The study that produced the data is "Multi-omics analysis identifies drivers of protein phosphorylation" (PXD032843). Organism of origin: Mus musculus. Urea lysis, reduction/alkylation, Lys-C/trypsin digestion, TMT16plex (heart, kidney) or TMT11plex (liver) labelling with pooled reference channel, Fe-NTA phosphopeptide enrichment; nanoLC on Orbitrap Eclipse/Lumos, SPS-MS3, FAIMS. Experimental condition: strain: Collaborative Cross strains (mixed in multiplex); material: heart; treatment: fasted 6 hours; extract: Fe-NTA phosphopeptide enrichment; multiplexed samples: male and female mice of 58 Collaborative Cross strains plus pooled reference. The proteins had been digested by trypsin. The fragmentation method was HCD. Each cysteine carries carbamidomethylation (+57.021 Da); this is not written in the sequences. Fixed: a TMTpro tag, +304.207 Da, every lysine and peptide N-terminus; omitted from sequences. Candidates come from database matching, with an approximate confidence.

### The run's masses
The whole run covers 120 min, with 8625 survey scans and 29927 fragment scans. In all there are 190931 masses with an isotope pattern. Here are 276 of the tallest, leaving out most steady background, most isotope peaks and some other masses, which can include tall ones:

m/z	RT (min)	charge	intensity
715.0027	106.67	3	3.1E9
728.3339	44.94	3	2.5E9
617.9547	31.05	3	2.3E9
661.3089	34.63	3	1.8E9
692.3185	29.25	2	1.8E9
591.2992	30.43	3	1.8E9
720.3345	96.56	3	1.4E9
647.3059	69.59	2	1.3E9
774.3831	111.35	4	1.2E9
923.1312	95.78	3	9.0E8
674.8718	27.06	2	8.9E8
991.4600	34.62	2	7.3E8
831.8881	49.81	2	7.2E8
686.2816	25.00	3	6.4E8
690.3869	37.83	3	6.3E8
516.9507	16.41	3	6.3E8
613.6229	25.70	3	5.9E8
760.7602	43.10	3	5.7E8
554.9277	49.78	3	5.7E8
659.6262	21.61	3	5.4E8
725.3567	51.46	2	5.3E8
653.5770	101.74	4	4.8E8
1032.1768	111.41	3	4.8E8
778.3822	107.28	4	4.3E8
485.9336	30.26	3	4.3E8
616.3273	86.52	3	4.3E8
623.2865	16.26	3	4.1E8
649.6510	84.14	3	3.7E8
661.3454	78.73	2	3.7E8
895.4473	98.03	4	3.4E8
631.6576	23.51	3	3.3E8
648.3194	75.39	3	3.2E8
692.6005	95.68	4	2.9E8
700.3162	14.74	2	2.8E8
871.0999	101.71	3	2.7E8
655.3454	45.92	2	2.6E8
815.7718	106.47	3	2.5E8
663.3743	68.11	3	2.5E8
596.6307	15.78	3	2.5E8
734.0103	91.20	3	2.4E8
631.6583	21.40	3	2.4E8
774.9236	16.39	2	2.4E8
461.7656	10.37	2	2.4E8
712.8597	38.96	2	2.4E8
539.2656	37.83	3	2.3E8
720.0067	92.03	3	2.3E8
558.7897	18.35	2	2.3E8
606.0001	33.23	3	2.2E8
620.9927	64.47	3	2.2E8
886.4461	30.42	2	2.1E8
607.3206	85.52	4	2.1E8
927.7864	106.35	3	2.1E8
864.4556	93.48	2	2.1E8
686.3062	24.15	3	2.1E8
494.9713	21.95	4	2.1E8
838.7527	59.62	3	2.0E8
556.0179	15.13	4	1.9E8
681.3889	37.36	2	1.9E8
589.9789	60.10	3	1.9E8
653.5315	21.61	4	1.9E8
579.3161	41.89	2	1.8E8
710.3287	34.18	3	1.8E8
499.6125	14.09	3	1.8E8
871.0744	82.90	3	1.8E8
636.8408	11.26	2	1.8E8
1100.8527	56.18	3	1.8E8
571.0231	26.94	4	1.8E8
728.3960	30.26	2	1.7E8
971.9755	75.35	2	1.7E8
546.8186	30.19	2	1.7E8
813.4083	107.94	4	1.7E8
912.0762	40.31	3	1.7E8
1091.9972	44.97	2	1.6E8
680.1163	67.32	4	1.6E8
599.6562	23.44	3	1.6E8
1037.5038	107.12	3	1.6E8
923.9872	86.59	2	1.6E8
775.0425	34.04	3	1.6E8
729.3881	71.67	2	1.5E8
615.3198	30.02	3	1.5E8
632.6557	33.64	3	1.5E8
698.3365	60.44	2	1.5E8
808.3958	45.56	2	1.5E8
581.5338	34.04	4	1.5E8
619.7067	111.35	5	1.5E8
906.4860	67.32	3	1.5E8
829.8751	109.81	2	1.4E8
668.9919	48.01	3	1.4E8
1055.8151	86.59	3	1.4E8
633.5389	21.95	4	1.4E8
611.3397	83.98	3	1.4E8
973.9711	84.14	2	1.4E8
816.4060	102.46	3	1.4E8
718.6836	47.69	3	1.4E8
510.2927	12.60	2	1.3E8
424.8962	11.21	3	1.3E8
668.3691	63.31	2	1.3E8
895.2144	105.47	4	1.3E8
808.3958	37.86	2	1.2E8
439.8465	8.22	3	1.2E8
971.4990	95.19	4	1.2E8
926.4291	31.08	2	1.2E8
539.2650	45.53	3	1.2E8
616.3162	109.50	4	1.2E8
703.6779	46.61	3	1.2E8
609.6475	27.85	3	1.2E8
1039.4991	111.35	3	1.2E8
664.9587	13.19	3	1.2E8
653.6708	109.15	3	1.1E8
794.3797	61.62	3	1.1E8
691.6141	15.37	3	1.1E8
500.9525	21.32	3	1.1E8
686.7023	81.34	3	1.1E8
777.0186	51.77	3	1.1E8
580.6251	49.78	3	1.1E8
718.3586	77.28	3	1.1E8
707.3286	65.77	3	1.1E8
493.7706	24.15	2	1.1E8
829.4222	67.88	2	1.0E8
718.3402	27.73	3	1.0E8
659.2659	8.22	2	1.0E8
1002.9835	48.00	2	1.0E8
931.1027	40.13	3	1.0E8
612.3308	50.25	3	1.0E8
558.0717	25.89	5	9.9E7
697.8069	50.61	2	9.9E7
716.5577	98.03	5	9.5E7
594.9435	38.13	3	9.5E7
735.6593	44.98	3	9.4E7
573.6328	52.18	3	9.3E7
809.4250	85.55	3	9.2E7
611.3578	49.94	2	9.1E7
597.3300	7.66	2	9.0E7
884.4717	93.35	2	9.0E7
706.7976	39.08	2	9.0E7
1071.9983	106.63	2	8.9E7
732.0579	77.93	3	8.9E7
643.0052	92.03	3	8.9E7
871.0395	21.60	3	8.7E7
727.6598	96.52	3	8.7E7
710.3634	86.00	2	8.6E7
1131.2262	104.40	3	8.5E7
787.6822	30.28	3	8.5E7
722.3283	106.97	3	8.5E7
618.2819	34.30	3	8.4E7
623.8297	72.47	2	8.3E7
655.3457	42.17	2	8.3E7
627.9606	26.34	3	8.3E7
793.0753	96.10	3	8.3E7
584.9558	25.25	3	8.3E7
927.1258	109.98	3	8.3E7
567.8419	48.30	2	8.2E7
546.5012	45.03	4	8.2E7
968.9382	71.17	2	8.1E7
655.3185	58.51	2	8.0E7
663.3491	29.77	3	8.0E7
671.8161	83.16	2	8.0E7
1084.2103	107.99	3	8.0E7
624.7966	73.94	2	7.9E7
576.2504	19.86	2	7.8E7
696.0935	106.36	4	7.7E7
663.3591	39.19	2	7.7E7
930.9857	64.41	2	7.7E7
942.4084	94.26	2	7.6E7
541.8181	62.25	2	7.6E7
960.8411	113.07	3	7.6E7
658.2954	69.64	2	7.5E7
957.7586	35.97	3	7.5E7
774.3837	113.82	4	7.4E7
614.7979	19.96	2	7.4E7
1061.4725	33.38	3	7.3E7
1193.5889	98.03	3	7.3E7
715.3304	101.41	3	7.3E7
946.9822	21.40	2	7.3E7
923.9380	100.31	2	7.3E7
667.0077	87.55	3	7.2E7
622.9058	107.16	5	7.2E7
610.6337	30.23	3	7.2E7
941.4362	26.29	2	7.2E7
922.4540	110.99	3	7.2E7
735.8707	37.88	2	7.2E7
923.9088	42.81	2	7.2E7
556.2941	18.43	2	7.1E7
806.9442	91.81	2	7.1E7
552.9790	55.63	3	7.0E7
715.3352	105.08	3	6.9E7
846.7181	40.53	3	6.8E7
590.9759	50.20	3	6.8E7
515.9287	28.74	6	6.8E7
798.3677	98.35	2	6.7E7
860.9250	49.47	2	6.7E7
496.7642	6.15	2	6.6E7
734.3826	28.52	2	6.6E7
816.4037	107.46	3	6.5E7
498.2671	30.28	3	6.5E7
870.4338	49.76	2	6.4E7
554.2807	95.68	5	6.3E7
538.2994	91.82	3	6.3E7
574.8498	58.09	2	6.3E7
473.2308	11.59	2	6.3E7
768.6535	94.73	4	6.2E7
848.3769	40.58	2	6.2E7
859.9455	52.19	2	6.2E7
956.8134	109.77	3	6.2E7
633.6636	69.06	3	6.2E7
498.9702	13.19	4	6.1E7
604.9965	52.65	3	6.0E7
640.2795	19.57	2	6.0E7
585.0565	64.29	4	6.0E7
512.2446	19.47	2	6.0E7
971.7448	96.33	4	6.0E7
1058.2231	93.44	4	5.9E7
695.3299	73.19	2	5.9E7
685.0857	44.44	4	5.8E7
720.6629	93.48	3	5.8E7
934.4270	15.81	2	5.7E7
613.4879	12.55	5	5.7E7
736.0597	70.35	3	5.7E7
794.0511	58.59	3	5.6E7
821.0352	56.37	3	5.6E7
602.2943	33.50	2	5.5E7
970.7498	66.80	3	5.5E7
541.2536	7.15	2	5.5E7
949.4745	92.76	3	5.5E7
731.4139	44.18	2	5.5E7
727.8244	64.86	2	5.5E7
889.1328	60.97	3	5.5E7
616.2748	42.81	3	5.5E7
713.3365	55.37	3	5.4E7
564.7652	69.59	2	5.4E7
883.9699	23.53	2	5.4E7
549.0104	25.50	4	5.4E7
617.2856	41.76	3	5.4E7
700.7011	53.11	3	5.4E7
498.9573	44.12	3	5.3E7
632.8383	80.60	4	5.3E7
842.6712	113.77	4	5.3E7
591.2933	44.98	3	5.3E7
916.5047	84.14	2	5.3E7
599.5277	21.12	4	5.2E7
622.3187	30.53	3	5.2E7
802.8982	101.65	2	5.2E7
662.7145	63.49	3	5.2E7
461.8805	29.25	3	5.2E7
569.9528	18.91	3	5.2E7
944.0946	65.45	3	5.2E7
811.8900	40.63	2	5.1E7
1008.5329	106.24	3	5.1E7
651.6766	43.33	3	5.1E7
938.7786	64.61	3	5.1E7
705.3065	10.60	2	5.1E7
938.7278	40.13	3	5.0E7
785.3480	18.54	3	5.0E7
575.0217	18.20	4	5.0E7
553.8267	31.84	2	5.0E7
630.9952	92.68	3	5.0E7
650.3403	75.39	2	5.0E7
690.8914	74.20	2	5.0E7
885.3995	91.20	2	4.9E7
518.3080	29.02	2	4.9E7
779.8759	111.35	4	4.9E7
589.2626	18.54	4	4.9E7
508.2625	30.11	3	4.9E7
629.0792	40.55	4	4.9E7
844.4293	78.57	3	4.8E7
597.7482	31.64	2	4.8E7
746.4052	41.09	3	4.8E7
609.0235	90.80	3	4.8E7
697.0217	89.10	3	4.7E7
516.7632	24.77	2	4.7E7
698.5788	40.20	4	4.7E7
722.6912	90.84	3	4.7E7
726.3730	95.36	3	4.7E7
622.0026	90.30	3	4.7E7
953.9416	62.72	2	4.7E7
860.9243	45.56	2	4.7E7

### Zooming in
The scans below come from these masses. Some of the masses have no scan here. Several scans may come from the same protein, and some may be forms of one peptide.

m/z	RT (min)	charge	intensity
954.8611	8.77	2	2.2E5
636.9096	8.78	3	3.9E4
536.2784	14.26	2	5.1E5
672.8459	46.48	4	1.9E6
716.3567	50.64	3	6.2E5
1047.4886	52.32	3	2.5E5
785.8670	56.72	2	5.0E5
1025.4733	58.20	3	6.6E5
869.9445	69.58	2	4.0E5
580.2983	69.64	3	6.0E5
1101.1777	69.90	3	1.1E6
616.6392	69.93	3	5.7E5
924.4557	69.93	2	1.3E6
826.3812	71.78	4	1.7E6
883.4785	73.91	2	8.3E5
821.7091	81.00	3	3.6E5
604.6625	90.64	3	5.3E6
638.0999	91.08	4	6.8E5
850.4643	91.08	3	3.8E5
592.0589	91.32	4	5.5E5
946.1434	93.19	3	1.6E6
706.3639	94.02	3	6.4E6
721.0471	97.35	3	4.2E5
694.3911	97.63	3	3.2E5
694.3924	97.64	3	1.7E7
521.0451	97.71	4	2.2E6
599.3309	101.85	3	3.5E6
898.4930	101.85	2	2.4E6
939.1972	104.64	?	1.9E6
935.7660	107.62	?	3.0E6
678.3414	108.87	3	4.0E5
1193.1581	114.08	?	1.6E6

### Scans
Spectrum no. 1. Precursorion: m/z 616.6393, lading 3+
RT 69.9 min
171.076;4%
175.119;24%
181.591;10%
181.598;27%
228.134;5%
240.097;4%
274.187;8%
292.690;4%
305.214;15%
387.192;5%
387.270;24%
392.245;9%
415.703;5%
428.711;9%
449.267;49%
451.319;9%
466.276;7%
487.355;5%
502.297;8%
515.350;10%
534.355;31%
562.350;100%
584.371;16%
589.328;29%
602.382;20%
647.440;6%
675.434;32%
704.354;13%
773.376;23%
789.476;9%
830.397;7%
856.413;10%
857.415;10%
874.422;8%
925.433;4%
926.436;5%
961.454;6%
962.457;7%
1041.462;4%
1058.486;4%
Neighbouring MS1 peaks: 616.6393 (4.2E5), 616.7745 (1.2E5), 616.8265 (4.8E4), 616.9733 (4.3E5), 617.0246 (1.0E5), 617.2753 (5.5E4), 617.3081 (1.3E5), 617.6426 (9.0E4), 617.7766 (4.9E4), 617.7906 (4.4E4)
Proposed peptide: SGLLNSTS[Phospho]DSDLVR 0.95
Protein: Voltage-gated inwardly rectifying potassium channel KCNH2 (Kcnh2, O35219)
Peak assignments: 175.119: y1, 274.187: y2, 387.270: y3, 502.297: y4, 589.328: y5, 704.354: y6, 392.245: b1, 449.267: b2, 562.350: b3, 675.434: b4, 789.476: b5, 773.376: y7-H3PO4, 387.192: y7-H3PO4²⁺, 874.422: y8-H3PO4, 961.454: y9-H3PO4, 534.355: a3, 647.440: a4, 228.134: int LN, 305.214: tag ion, 962.457: y9-H3PO4 isotope

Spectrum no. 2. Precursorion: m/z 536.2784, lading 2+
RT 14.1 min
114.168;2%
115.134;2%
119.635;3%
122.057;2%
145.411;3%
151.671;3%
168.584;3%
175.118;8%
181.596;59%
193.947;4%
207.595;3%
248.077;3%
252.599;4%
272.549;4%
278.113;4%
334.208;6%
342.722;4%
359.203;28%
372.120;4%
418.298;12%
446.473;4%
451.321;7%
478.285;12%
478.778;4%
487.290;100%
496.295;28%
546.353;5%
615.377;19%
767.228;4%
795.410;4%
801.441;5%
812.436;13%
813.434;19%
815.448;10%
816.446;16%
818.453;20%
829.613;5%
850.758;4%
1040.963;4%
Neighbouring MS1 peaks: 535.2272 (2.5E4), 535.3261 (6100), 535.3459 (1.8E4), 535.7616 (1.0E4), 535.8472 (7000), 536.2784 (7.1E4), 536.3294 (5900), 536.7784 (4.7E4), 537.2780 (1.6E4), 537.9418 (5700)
Proposed peptide: unidentified

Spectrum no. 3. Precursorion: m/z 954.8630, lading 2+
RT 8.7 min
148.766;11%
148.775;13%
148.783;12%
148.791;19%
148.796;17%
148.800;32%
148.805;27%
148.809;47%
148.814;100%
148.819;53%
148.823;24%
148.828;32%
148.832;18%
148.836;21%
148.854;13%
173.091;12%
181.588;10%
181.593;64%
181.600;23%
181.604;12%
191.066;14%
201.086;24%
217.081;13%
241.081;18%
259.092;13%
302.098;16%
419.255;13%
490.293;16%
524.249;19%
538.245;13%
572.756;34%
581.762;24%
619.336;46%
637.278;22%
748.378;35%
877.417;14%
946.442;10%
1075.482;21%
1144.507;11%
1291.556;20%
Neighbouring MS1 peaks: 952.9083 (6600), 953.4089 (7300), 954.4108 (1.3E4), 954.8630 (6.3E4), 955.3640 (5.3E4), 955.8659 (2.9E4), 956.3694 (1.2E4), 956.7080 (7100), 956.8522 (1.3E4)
Proposed peptide: NAEEES[Phospho]ESEAEEGD 0.95
Protein: eIF5-mimic protein 2 (Bzw1, Q9CQC6)
Peak assignments: 191.066: y2, 419.255: b1, 490.293: b2, 619.336: b3, 748.378: b4, 877.417: b5, 302.098: y3-H2O, 946.442: b6-H3PO4, 1075.482: b7-H3PO4, 1291.556: b9-H3PO4

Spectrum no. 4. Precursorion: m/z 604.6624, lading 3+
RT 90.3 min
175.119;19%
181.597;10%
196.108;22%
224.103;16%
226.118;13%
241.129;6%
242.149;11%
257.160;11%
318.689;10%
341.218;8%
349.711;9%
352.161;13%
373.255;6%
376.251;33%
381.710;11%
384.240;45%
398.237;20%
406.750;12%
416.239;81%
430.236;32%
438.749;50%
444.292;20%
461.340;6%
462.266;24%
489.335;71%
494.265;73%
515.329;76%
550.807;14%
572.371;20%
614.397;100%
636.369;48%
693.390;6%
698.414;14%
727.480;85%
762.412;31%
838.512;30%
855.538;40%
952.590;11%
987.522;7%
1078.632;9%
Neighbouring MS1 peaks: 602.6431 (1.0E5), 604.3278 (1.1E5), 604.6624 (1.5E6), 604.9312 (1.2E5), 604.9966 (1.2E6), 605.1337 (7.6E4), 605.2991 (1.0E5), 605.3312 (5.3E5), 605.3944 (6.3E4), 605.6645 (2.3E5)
Proposed peptide: ALM[Oxidation]GS[Phospho]PQLVAAVVR 0.99
Protein: Junction plakoglobin (Jup, Q02257)
Peak assignments: 175.119: y1, 373.255: y3, 444.292: y4, 515.329: y5, 614.397: y6, 727.480: y7, 855.538: y8, 952.590: y9, 376.251: b1, 489.335: b2, 636.369: b3, 693.390: b4, 257.160: y2-NH3, 838.512: y8-NH3, 1078.632: y11-H3PO4, 572.371: b3-CH4SO, 762.412: b5-H3PO4, 987.522: b7-H3PO4, 461.340: a2, 226.118: int PQ, 242.149: int QL, 341.218: int QLV

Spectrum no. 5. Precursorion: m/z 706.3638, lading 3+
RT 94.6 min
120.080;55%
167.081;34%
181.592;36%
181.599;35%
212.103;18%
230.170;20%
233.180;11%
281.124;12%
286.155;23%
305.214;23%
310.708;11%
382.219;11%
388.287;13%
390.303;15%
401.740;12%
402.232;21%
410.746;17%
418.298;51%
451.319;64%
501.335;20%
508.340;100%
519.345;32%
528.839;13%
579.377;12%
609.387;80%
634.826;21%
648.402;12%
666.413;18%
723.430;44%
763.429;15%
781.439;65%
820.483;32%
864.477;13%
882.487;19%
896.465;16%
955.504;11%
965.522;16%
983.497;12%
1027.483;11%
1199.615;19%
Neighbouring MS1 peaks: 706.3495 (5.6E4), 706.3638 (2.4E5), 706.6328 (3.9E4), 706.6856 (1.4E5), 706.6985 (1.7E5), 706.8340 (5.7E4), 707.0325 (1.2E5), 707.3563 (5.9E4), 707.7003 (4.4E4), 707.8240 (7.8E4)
Proposed peptide: LTFDTTFS[Phospho]PNTGK 0.85; else LTFDTT[Phospho]FSPNTGK 0.15
Too few site-determining ions to place the modification firmly.
Protein: Non-selective voltage-gated ion channel VDAC2 (Vdac2, Q60930)
Peak assignments under the best match: 451.319: y1, 508.340: y2, 609.387: y3, 723.430: y4, 820.483: y5, 410.746: y5²⁺, 418.298: b1, 519.345: b2, 666.413: b3, 781.439: b4, 882.487: b5, 401.740: y5-H2O²⁺, 402.232: y5-NH3²⁺, 501.335: b2-H2O, 648.402: b3-H2O, 763.429: b4-H2O, 864.477: b5-H2O, 965.522: b6-H2O, 1199.615: b8-H3PO4, 390.303: a1, 212.103: int PN, 120.080: immonium F, 305.214: tag ion

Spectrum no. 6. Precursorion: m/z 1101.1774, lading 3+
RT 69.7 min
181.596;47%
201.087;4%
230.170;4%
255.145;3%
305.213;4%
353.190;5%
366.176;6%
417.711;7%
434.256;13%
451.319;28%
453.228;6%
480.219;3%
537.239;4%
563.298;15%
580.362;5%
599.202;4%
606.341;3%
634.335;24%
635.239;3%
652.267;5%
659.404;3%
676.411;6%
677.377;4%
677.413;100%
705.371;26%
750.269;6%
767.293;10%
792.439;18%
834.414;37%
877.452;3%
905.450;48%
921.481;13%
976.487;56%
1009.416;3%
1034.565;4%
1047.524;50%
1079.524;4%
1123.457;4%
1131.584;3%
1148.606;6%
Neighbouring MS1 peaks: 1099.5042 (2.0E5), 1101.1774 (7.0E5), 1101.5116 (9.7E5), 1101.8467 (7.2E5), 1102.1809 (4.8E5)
Proposed peptide: EEAAEAAAPAS[Phospho]QNGDDLENLEDPEK 0.99
Protein: C->U-editing enzyme APOBEC-2 (Apobec2, Q9WV35)
Peak assignments: 451.319: y1, 580.362: y2, 677.413: y3, 792.439: y4, 921.481: y5, 1034.565: y6, 1148.606: y7, 434.256: b1, 563.298: b2, 634.335: b3, 705.371: b4, 834.414: b5, 905.450: b6, 976.487: b7, 1047.524: b8, 659.404: y3-H2O, 1131.584: y7-NH3, 606.341: a3, 677.377: a4, 877.452: a6, 201.087: int EA, 305.213: tag ion

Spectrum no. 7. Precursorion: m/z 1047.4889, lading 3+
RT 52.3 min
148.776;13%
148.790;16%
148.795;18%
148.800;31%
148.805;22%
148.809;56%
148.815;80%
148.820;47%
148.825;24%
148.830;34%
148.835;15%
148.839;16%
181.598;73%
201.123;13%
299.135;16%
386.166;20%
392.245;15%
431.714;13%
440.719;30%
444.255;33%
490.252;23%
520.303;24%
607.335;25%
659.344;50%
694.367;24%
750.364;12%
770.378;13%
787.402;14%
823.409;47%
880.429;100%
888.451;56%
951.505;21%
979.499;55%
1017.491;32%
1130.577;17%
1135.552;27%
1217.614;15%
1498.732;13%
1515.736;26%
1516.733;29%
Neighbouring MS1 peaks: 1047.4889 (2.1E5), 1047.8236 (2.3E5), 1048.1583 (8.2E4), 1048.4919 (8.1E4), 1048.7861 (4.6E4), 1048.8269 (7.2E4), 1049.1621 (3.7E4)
Proposed peptide: SQSSEGVSSLSSSPSNSLETQSQS[Phospho]LSR 0.50; else SQSSEGVSSLSSSPSNSLETQSQSLS[Phospho]R 0.45
Too few site-determining ions to place the modification firmly.
Protein: Ubiquitin conjugation factor E4 (Ube4b, A0A5F8MP95)
Peak assignments under the best match: 392.245: b1, 520.303: b2, 607.335: b3, 694.367: b4, 823.409: b5, 880.429: b6, 979.499: b7, 444.255: y4-H3PO4, 659.344: y6-H3PO4, 787.402: y7-H3PO4, 888.451: y8-H3PO4, 1017.491: y9-H3PO4, 1130.577: y10-H3PO4, 1217.614: y11-H3PO4, 1515.736: y14-H3PO4, 1135.552: b9-H2O, 951.505: a7, 201.123: int SL, 299.135: int PSN, 386.166: int SPSN, 1516.733: y14-H3PO4 isotope

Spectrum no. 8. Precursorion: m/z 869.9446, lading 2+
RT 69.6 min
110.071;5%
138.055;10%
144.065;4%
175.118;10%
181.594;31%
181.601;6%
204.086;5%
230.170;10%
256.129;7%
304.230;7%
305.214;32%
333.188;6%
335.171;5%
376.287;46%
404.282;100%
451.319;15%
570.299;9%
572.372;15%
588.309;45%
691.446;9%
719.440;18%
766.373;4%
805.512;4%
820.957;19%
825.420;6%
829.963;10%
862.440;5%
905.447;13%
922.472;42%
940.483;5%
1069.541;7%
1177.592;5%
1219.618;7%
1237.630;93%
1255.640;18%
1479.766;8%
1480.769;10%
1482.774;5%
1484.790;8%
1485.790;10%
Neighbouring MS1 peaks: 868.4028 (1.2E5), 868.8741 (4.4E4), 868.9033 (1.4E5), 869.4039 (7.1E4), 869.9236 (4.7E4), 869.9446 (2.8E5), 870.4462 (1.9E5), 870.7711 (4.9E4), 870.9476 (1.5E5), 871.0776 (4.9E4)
Proposed peptide: VPAFPPAS[Phospho]PSAASR 0.98
Protein: Ubiquitin conjugation factor E4 (Ube4b, A0A5F8MP95)
Peak assignments: 175.118: y1, 333.188: y3, 588.309: y6, 404.282: b1, 572.372: b3, 719.440: b4, 570.299: y6-H2O, 825.420: y9-H3PO4, 922.472: y10-H3PO4, 1069.541: y11-H3PO4, 1237.630: y13-H3PO4, 376.287: a1, 691.446: a4, 820.957: p-H3PO4²⁺, 256.129: int PSA, 305.214: tag ion

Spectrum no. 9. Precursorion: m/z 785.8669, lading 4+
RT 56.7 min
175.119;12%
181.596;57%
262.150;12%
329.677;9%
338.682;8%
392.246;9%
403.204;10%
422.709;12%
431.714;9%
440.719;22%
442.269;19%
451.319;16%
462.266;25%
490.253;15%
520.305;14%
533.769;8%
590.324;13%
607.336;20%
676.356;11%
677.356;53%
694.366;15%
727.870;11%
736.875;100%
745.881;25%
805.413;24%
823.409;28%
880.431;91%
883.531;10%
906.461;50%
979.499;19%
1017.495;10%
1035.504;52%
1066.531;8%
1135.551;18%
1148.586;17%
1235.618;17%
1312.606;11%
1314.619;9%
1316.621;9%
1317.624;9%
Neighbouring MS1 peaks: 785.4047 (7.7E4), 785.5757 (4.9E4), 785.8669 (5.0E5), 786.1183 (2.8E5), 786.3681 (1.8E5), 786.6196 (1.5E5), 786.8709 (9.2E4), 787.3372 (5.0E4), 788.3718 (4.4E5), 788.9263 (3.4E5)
Proposed peptide: SQSSEGVSSLSSS[Phospho]PSNSLETQSQSLSR 0.50; else SQSSEGVSS[Phospho]LSSSPSNSLETQSQSLSR 0.15; else SQSSEGVSSLS[Phospho]SSPSNSLETQSQSLSR 0.10; else SQSSEGVSSLSS[Phospho]SPSNSLETQSQSLSR 0.10
Too few site-determining ions to place the modification firmly.
Protein: Ubiquitin conjugation factor E4 (Ube4b, A0A5F8MP95)
Peak assignments under the best match: 175.119: y1, 262.150: y2, 462.266: y4, 590.324: y5, 677.356: y6, 805.413: y7, 906.461: y8, 1035.504: y9, 1148.586: y10, 1235.618: y11, 392.246: b1, 520.305: b2, 607.336: b3, 694.366: b4, 823.409: b5, 880.431: b6, 979.499: b7, 1066.531: b8, 1017.495: y9-H2O, 676.356: b4-H2O, 1135.551: b9-H2O

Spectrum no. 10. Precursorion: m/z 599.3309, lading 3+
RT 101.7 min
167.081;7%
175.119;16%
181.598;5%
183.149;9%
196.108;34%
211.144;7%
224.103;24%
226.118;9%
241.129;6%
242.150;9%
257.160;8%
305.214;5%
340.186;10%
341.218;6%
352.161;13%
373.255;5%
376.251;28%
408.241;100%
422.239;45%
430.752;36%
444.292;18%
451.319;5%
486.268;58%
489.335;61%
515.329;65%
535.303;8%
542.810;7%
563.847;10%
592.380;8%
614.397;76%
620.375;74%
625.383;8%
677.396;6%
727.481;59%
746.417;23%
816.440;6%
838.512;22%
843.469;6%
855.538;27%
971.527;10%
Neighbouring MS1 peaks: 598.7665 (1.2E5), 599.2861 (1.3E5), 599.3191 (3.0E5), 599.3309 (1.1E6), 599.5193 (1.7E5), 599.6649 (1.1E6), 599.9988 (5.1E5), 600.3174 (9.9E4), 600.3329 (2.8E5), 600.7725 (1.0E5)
Against scan 4, this peptide measures about 15.99 Da lighter. Shared peaks include scan 4's b2, y1, y3, y4, y5, y6, y7 and y8. Moved by the same mass: that scan's b3 to 620.375, b4 to 677.396.
Proposed peptide: ALMGS[Phospho]PQLVAAVVR 0.99
Protein: Junction plakoglobin (Jup, Q02257)
Peak assignments: 175.119: y1, 373.255: y3, 444.292: y4, 515.329: y5, 614.397: y6, 727.481: y7, 855.538: y8, 376.251: b1, 489.335: b2, 620.375: b3, 677.396: b4, 257.160: y2-NH3, 838.512: y8-NH3, 746.417: b5-H3PO4, 843.469: b6-H3PO4, 971.527: b7-H3PO4, 592.380: a3, 226.118: int PQ, 242.150: int QL, 341.218: int QLV, 305.214: tag ion

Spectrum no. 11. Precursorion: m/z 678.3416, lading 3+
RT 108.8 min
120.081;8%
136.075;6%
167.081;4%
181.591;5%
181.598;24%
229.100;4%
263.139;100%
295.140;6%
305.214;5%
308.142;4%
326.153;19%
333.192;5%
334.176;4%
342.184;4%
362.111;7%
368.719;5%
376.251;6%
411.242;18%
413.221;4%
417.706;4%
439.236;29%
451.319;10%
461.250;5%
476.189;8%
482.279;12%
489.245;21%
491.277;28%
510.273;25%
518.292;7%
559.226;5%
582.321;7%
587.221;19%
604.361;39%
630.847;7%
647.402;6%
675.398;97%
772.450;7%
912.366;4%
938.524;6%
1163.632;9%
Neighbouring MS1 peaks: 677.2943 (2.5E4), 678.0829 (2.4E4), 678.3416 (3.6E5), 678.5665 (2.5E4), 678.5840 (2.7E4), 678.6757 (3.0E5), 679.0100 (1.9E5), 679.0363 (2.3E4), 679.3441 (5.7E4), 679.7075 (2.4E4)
Proposed peptide: ADLAPPS[Phospho]PQPPMLAPF 0.99
Protein: Transcription initiation factor TFIID subunit 3 (Taf3, Q5HZG4)
Peak assignments: 263.139: y2, 334.176: y3, 376.251: b1, 491.277: b2, 604.361: b3, 675.398: b4, 772.450: b5, 938.524: b7-H3PO4, 1163.632: b9-H3PO4, 647.402: a4, 229.100: int PM, 326.153: int PPM, 342.184: int PML, 362.111: int PPS[Phospho], 413.221: int PMLA, 439.236: int PPML, 510.273: int PPMLA, 587.221: int PPS[Phospho]PQ, 120.081: immonium F, 305.214: tag ion

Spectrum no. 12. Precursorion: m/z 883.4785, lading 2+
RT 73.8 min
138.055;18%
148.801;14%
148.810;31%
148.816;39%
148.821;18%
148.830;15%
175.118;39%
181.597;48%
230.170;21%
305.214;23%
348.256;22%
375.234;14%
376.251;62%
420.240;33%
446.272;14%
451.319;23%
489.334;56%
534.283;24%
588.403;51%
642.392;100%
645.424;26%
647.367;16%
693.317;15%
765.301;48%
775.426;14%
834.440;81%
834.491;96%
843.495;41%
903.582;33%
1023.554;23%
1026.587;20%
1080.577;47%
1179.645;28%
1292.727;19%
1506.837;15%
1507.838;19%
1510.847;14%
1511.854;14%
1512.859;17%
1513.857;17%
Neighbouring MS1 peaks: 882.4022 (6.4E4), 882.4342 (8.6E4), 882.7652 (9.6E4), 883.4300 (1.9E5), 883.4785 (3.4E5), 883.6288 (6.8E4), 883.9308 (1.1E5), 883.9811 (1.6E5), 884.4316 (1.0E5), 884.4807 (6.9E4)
Proposed peptide: ALVGPGSAS[Phospho]PVASIR 0.80; else ALVGPGS[Phospho]ASPVASIR 0.15
Too few site-determining ions to place the modification firmly.
Protein: Voltage-gated inwardly rectifying potassium channel KCNH2 (Kcnh2, O35219)
Peak assignments under the best match: 175.118: y1, 375.234: y3, 446.272: y4, 642.392: y6, 376.251: b1, 489.334: b2, 588.403: b3, 645.424: b4, 1023.554: y11-H3PO4, 1080.577: y12-H3PO4, 1179.645: y13-H3PO4, 1292.727: y14-H3PO4, 1026.587: b9-H3PO4, 348.256: a1, 834.491: p-H3PO4²⁺, 305.214: tag ion

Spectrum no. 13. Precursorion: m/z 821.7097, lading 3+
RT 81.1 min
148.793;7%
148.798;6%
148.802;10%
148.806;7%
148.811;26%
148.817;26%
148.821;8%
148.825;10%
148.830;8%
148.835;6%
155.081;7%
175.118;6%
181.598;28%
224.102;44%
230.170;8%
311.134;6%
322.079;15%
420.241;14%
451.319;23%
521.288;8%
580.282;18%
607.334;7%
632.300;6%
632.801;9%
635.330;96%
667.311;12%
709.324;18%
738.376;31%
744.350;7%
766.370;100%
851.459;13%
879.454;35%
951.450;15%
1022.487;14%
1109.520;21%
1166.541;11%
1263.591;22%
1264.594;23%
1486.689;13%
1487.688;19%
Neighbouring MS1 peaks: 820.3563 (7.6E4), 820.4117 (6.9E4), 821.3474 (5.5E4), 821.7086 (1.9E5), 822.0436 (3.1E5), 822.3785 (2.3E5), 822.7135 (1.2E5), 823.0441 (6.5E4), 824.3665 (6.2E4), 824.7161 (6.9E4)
Proposed peptide: DTNMIPGS[Phospho]PGSAELESGFNR 0.99
Protein: Voltage-gated inwardly rectifying potassium channel KCNH2 (Kcnh2, O35219)
Peak assignments: 175.118: y1, 580.282: y5, 709.324: y6, 951.450: y8, 1022.487: y9, 1109.520: y10, 1166.541: y11, 1263.591: y12, 632.300: y12²⁺, 420.241: b1, 521.288: b2, 635.330: b3, 766.370: b4, 879.454: b5, 1486.689: y15-H3PO4, 607.334: a3, 738.376: a4, 851.459: a5, 155.081: int PG, 322.079: int PGS[Phospho], 632.801: y12²⁺ isotope, 1264.594: y12 isotope, 1487.688: y15-H3PO4 isotope

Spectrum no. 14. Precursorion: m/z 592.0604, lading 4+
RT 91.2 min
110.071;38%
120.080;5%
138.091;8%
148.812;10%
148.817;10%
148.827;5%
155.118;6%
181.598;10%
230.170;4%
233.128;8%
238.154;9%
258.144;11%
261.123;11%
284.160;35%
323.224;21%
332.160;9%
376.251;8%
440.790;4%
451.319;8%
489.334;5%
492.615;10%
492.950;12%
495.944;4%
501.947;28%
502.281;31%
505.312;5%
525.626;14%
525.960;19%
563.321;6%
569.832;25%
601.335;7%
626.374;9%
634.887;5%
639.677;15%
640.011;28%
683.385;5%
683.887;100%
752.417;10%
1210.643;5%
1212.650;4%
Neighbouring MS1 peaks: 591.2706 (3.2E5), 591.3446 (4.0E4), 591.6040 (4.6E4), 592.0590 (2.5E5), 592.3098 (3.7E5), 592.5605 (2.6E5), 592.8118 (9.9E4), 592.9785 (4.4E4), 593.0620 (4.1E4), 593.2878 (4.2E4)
Proposed peptide: no reliable match

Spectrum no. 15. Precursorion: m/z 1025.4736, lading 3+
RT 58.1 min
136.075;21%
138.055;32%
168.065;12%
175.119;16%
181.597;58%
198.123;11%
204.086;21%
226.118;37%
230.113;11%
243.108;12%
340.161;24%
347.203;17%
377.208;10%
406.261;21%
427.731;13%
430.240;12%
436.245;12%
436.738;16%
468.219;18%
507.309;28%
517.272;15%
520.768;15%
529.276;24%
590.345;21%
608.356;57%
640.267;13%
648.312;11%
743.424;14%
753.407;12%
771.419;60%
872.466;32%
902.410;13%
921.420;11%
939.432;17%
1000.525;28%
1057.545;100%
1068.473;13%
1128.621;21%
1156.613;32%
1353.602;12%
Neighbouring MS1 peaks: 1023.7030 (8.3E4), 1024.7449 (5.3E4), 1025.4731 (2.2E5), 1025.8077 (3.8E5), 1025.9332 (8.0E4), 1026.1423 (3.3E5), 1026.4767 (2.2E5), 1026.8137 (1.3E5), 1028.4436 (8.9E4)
Proposed peptide: TTTYTQGVPQNQGDLEYQMST[Phospho]TAR 0.85; else TTTYTQGVPQNQGDLEYQMS[Phospho]TTAR 0.10
Too few site-determining ions to place the modification firmly.
Protein: Junction plakoglobin (Jup, Q02257)
Peak assignments under the best match: 175.119: y1, 347.203: y3, 640.267: y10²⁺, 406.261: b1, 507.309: b2, 608.356: b3, 771.419: b4, 872.466: b5, 1000.525: b6, 1057.545: b7, 1156.613: b8, 430.240: y4-H3PO4, 517.272: y5-H3PO4, 648.312: y6-H3PO4, 939.432: y8-H3PO4, 1068.473: y9-H3PO4, 1353.602: y12-H3PO4, 590.345: b3-H2O, 753.407: b4-H2O, 743.424: a4, 1128.621: a8, 198.123: int PQ-CO, 226.118: int PQ, 230.113: int TQ, 243.108: int QN, 340.161: int PQN, 468.219: int PQNQ, 136.075: immonium Y

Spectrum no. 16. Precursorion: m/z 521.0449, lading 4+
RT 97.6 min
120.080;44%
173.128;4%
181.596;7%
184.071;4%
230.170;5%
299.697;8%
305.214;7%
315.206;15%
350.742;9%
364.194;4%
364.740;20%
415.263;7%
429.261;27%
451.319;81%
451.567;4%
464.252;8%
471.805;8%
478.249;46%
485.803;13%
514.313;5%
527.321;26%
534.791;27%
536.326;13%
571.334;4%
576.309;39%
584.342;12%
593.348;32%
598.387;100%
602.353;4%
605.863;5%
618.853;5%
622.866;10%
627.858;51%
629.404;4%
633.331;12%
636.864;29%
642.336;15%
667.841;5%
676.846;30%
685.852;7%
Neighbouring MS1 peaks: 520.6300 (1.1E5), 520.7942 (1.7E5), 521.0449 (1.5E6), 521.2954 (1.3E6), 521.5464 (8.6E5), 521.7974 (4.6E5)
Proposed peptide: RVS[Phospho]VELTNSLFK 0.99
Protein: Junction plakoglobin (Jup, Q02257)
Peak assignments: 451.319: y1, 598.387: y2, 299.697: y2²⁺, 364.194: b3²⁺, 478.249: b5²⁺, 534.791: b6²⁺, 642.336: b8²⁺, 685.852: b9²⁺, 629.404: b3-H3PO4, 315.206: b3-H3PO4²⁺, 364.740: b4-H3PO4²⁺, 429.261: b5-H3PO4²⁺, 485.803: b6-H3PO4²⁺, 536.326: b7-H3PO4²⁺, 576.309: b7-H2O²⁺, 593.348: b8-H3PO4²⁺, 633.331: b8-H2O²⁺, 636.864: b9-H3PO4²⁺, 676.846: b9-H2O²⁺, 120.080: immonium F, 305.214: tag ion

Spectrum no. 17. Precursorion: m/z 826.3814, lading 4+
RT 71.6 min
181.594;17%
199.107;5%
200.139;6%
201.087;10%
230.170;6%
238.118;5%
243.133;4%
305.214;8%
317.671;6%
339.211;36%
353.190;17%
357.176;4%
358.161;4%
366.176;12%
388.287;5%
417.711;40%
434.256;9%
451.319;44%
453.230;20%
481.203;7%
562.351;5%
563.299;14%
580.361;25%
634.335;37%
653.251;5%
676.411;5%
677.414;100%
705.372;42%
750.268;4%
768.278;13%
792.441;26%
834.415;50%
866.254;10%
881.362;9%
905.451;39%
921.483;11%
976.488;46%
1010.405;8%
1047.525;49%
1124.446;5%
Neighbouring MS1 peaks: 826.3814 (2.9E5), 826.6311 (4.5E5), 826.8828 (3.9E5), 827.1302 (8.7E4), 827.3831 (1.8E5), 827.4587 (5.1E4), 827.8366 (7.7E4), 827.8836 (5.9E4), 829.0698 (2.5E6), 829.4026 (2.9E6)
Compared with scan 6, this peptide measures about 0.99 Da heavier. The peaks in common include scan 6's b6, b7, b8, y1, y2, y3, y4 and y5.
Proposed peptide: EEAAEAAAPAS[Phospho]QN[Deamidated]GDDLENLEDPEK 0.70; else EEAAEAAAPAS[Phospho]QNGDDLEN[Deamidated]LEDPEK 0.15
Protein: C->U-editing enzyme APOBEC-2 (Apobec2, Q9WV35)
Peak assignments under the best match: 451.319: y1, 580.361: y2, 677.414: y3, 339.211: y3²⁺, 792.441: y4, 921.483: y5, 434.256: b1, 563.299: b2, 634.335: b3, 705.372: b4, 834.415: b5, 905.451: b6, 976.488: b7, 1047.525: b8, 562.351: y2-H2O, 201.087: int EA, 243.133: int LE, 357.176: int LEN, 358.161: int DLE, 305.214: tag ion

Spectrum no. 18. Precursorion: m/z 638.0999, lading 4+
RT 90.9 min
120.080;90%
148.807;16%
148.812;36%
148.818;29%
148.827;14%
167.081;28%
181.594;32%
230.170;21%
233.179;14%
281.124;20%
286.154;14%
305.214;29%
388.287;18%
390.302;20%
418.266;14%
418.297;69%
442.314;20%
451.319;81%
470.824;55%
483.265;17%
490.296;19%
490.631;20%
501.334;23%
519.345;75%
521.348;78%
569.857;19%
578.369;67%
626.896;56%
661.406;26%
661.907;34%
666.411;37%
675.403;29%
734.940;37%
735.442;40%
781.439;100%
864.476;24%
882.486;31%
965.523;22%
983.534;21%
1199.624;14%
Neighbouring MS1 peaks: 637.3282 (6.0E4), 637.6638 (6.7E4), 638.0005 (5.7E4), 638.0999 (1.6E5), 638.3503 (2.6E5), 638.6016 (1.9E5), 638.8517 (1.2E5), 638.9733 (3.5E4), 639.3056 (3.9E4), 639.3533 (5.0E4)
Compared with scan 5, the neutral mass is about 432.30 Da heavier. The peaks in common include that scan's b1, b2, b3, b4, b5 and y1. Moved by the same mass, divided by the ion's charge: that scan's y5²⁺ to 626.896 (y6²⁺ here).
Proposed peptide: LTFDTTFS[Phospho]PNTGKK 0.99
Protein: Non-selective voltage-gated ion channel VDAC2 (Vdac2, Q60930)
Peak assignments: 451.319: y1, 442.314: y2²⁺, 470.824: y3²⁺, 521.348: y4²⁺, 578.369: y5²⁺, 626.896: y6²⁺, 418.266: y6³⁺, 418.297: b1, 519.345: b2, 666.411: b3, 781.439: b4, 882.486: b5, 983.534: b6, 569.857: y5-NH3²⁺, 661.406: y7-H3PO4²⁺, 734.940: y8-H3PO4²⁺, 501.334: b2-H2O, 864.476: b5-H2O, 965.523: b6-H2O, 1199.624: b8-H3PO4, 390.302: a1, 120.080: immonium F, 305.214: tag ion, 661.907: y7-H3PO4²⁺ isotope, 735.442: y8-H3PO4²⁺ isotope

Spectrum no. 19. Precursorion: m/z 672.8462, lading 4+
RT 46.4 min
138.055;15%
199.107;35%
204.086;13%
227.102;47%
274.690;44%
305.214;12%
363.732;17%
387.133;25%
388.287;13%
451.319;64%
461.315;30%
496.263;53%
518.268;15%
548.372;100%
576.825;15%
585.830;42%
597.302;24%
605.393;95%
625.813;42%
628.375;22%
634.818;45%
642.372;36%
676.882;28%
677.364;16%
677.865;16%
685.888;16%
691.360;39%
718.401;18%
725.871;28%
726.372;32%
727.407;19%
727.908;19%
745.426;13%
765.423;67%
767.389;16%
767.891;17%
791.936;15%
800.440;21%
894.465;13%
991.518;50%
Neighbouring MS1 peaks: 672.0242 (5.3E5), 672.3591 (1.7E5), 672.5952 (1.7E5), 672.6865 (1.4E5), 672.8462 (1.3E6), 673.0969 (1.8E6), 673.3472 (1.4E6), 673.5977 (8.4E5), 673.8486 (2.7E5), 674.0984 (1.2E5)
Proposed peptide: RPS[Phospho]VTQGTGLSTQPECGPK 0.60; else RPSVT[Phospho]QGTGLSTQPECGPK 0.20; else RPSVTQGT[Phospho]GLSTQPECGPK 0.20
Too few site-determining ions to place the modification firmly.
Protein: Non-lysosomal glucosylceramidase (Gba2, Q69ZF3)
Peak assignments under the best match: 451.319: y1, 548.372: y2, 274.690: y2²⁺, 605.393: y3, 765.423: y4, 894.465: y5, 991.518: y6, 496.263: y6²⁺, 461.315: b1, 634.818: b9²⁺, 691.360: b10²⁺, 363.732: b4-H3PO4²⁺, 518.268: b6-H2O²⁺, 597.302: b8-H2O²⁺, 585.830: b9-H3PO4²⁺, 625.813: b9-H2O²⁺, 642.372: b10-H3PO4²⁺, 685.888: b11-H3PO4²⁺, 725.871: b11-H2O²⁺, 800.440: b13-H3PO4²⁺, 199.107: int PE-CO, 227.102: int PE, 387.133: int PEC, 305.214: tag ion, 726.372: b11-H2O²⁺ isotope

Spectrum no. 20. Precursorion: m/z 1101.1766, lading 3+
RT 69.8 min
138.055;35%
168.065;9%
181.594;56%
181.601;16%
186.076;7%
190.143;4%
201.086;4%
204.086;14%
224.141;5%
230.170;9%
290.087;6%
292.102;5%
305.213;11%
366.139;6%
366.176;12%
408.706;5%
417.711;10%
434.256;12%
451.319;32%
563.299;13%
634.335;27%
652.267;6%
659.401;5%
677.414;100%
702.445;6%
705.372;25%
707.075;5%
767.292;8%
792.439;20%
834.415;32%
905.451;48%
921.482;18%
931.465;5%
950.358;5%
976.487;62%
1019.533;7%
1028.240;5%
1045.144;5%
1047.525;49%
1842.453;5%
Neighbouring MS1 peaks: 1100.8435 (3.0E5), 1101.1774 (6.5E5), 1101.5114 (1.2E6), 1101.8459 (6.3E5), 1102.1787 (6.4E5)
Same precursor as scan 6 and at about the same time. Shared peaks include that scan's b5, b6, b7, b8, y1, y3, y4 and y5.
Proposed peptide: EEAAEAAAPAS[Phospho]QNGDDLENLEDPEK 0.99
Protein: C->U-editing enzyme APOBEC-2 (Apobec2, Q9WV35)
Peak assignments: 451.319: y1, 677.414: y3, 792.439: y4, 921.482: y5, 434.256: b1, 563.299: b2, 634.335: b3, 705.372: b4, 834.415: b5, 905.451: b6, 976.487: b7, 1047.525: b8, 659.401: y3-H2O, 1019.533: a8, 201.086: int EA, 305.213: tag ion

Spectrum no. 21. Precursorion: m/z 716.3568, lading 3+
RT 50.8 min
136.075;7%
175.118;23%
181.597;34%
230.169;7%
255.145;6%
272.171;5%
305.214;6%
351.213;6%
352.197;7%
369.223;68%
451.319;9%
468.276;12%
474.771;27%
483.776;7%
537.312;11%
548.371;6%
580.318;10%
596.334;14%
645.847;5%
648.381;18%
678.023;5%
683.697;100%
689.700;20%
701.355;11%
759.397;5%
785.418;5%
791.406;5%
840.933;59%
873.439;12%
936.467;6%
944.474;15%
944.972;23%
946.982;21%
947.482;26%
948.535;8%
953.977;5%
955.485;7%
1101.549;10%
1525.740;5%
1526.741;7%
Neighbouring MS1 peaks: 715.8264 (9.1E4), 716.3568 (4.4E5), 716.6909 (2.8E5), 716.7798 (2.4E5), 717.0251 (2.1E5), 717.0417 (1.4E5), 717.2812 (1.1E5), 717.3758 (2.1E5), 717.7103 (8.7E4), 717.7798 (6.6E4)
Proposed peptide: YQYGGLN[Deamidated]S[Phospho]GRPVTPPR 0.90
Protein: Serine/threonine-protein phosphatase PP1-beta catalytic subunit (Ppp1cb, P62141)
Peak assignments: 175.118: y1, 272.171: y2, 369.223: y3, 468.276: b1, 596.334: b2, 759.397: b3, 873.439: b5, 1101.549: b7, 255.145: y2-NH3, 351.213: y3-H2O, 352.197: y3-NH3, 648.381: y6-H2O, 948.535: y9-H3PO4, 474.771: y9-H3PO4²⁺, 645.847: y13-H3PO4²⁺, 791.406: y15-H3PO4²⁺, 840.933: b13-H3PO4²⁺, 683.697: p-H3PO4³⁺, 136.075: immonium Y, 305.214: tag ion

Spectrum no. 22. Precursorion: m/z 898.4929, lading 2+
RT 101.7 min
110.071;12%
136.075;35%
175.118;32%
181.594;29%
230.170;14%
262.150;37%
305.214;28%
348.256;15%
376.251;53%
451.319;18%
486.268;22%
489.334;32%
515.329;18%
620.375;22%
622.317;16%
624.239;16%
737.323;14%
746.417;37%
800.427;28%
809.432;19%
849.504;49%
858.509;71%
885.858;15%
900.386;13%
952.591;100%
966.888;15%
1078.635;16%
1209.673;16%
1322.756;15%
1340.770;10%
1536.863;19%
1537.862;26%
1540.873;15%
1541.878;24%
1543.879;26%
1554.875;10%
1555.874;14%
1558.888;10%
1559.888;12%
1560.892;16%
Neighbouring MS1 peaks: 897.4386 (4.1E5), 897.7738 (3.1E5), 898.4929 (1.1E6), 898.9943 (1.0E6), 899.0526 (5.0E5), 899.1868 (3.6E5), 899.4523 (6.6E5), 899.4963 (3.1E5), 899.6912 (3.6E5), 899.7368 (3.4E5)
Same neutral mass as scan 10, at another charge and at about the same time. The peaks in common include that scan's b1, b2, b3, y1 and y5.
Proposed peptide: ALMGS[Phospho]PQLVAAVVR 0.90
Protein: Junction plakoglobin (Jup, Q02257)
Peak assignments: 175.118: y1, 515.329: y5, 952.591: y9, 376.251: b1, 489.334: b2, 620.375: b3, 1078.635: y11-H3PO4, 1209.673: y12-H3PO4, 1322.756: y13-H3PO4, 746.417: b5-H3PO4, 348.256: a1, 849.504: p-H3PO4²⁺, 305.214: tag ion

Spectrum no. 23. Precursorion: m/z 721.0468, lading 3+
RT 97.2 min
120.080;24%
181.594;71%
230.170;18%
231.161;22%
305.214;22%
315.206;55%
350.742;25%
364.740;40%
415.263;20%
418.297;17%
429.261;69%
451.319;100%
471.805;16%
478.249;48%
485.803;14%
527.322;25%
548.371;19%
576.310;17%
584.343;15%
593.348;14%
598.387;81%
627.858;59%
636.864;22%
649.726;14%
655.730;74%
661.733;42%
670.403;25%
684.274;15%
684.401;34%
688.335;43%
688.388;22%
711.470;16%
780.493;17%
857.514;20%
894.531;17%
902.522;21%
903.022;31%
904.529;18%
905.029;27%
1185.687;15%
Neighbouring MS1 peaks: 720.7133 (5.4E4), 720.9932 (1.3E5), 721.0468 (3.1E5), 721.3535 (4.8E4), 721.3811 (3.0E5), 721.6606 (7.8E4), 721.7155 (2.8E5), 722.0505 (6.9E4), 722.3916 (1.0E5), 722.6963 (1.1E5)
Compared with scan 16, the neutral mass is about 79.97 Da heavier. Recurring here: that scan's b5²⁺, y1 and y2.
Proposed peptide: RVS[Phospho]VELTNS[Phospho]LFK 0.99
Protein: Junction plakoglobin (Jup, Q02257)
Peak assignments: 451.319: y1, 598.387: y2, 711.470: y3, 231.161: b1²⁺, 478.249: b5²⁺, 780.493: y4-H3PO4, 894.531: y5-H3PO4, 315.206: b3-H3PO4²⁺, 364.740: b4-H3PO4²⁺, 857.514: b5-H3PO4, 429.261: b5-H3PO4²⁺, 485.803: b6-H3PO4²⁺, 576.310: b7-H2O²⁺, 1185.687: b8-H3PO4, 593.348: b8-H3PO4²⁺, 688.388: p-H3PO4³⁺, 120.080: immonium F, 305.214: tag ion

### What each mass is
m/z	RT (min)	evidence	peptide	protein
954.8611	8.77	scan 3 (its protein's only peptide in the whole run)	NAEEES[Phospho]ESEAEEGD	Bzw1 (rests on one peptide)
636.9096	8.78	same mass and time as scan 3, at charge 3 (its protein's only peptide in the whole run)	NAEEES[Phospho]ESEAEEGD	Bzw1 (rests on one peptide)
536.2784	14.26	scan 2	no label	-
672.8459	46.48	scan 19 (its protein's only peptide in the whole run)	RPS[Phospho]VTQGTGLSTQPECGPK (site uncertain)	Gba2 (rests on one peptide)
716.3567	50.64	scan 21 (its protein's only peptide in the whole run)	YQYGGLN[Deamidated]S[Phospho]GRPVTPPR	Ppp1cb (rests on one peptide)
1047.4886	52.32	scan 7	SQSSEGVSSLSSSPSNSLETQSQS[Phospho]LSR (site uncertain)	Ube4b
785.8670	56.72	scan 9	SQSSEGVSSLSSS[Phospho]PSNSLETQSQSLSR (site uncertain)	Ube4b
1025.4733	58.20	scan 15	TTTYTQGVPQNQGDLEYQMST[Phospho]TAR (site uncertain)	Jup
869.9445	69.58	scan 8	VPAFPPAS[Phospho]PSAASR	Ube4b
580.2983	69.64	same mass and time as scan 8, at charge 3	VPAFPPAS[Phospho]PSAASR	Ube4b
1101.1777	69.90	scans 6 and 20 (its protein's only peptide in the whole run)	EEAAEAAAPAS[Phospho]QNGDDLENLEDPEK	Apobec2 (rests on one peptide)
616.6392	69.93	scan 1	SGLLNSTS[Phospho]DSDLVR	Kcnh2
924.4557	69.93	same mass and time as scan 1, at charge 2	SGLLNSTS[Phospho]DSDLVR	Kcnh2
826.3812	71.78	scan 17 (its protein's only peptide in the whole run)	EEAAEAAAPAS[Phospho]QN[Deamidated]GDDLENLEDPEK (uncertain)	Apobec2 (rests on one peptide)
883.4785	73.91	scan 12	ALVGPGSAS[Phospho]PVASIR (site uncertain)	Kcnh2
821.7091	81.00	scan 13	DTNMIPGS[Phospho]PGSAELESGFNR	Kcnh2
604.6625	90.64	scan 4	ALM[Oxidation]GS[Phospho]PQLVAAVVR	Jup
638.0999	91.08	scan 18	LTFDTTFS[Phospho]PNTGKK	Vdac2
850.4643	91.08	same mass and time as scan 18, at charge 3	LTFDTTFS[Phospho]PNTGKK	Vdac2
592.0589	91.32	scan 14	no label	-
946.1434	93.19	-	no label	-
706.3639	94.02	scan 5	LTFDTTFS[Phospho]PNTGK (site uncertain)	Vdac2
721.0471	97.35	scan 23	RVS[Phospho]VELTNS[Phospho]LFK	Jup
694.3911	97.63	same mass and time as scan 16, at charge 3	RVS[Phospho]VELTNSLFK	Jup
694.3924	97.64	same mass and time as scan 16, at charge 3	RVS[Phospho]VELTNSLFK	Jup
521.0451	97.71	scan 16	RVS[Phospho]VELTNSLFK	Jup
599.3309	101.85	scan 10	ALMGS[Phospho]PQLVAAVVR	Jup
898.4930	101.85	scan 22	ALMGS[Phospho]PQLVAAVVR	Jup
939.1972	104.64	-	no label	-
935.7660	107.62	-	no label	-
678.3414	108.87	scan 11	ADLAPPS[Phospho]PQPPMLAPF	Taf3
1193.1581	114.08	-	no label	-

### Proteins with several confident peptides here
- Scans 1, 12 and 13: 3 peptides of Voltage-gated inwardly rectifying potassium channel KCNH2 (Kcnh2, O35219). These scans cover residues 233-247, 315-328 and 866-885 of its 1162 residues.
- Scans 4, 10, 15, 16, 22 and 23: 3 peptides of Junction plakoglobin (Jup, Q02257). These scans cover residues 58-81, 178-191 and 663-674 of its 745 residues.
- Scans 5 and 18: 2 peptides of Non-selective voltage-gated ion channel VDAC2 (Vdac2, Q60930). These scans cover residues 109-122 of its 295 residues.
- Scans 7, 8 and 9: 2 peptides of Ubiquitin conjugation factor E4 (Ube4b, A0A5F8MP95). These scans cover residues 76-102 and 381-394 of its 1353 residues.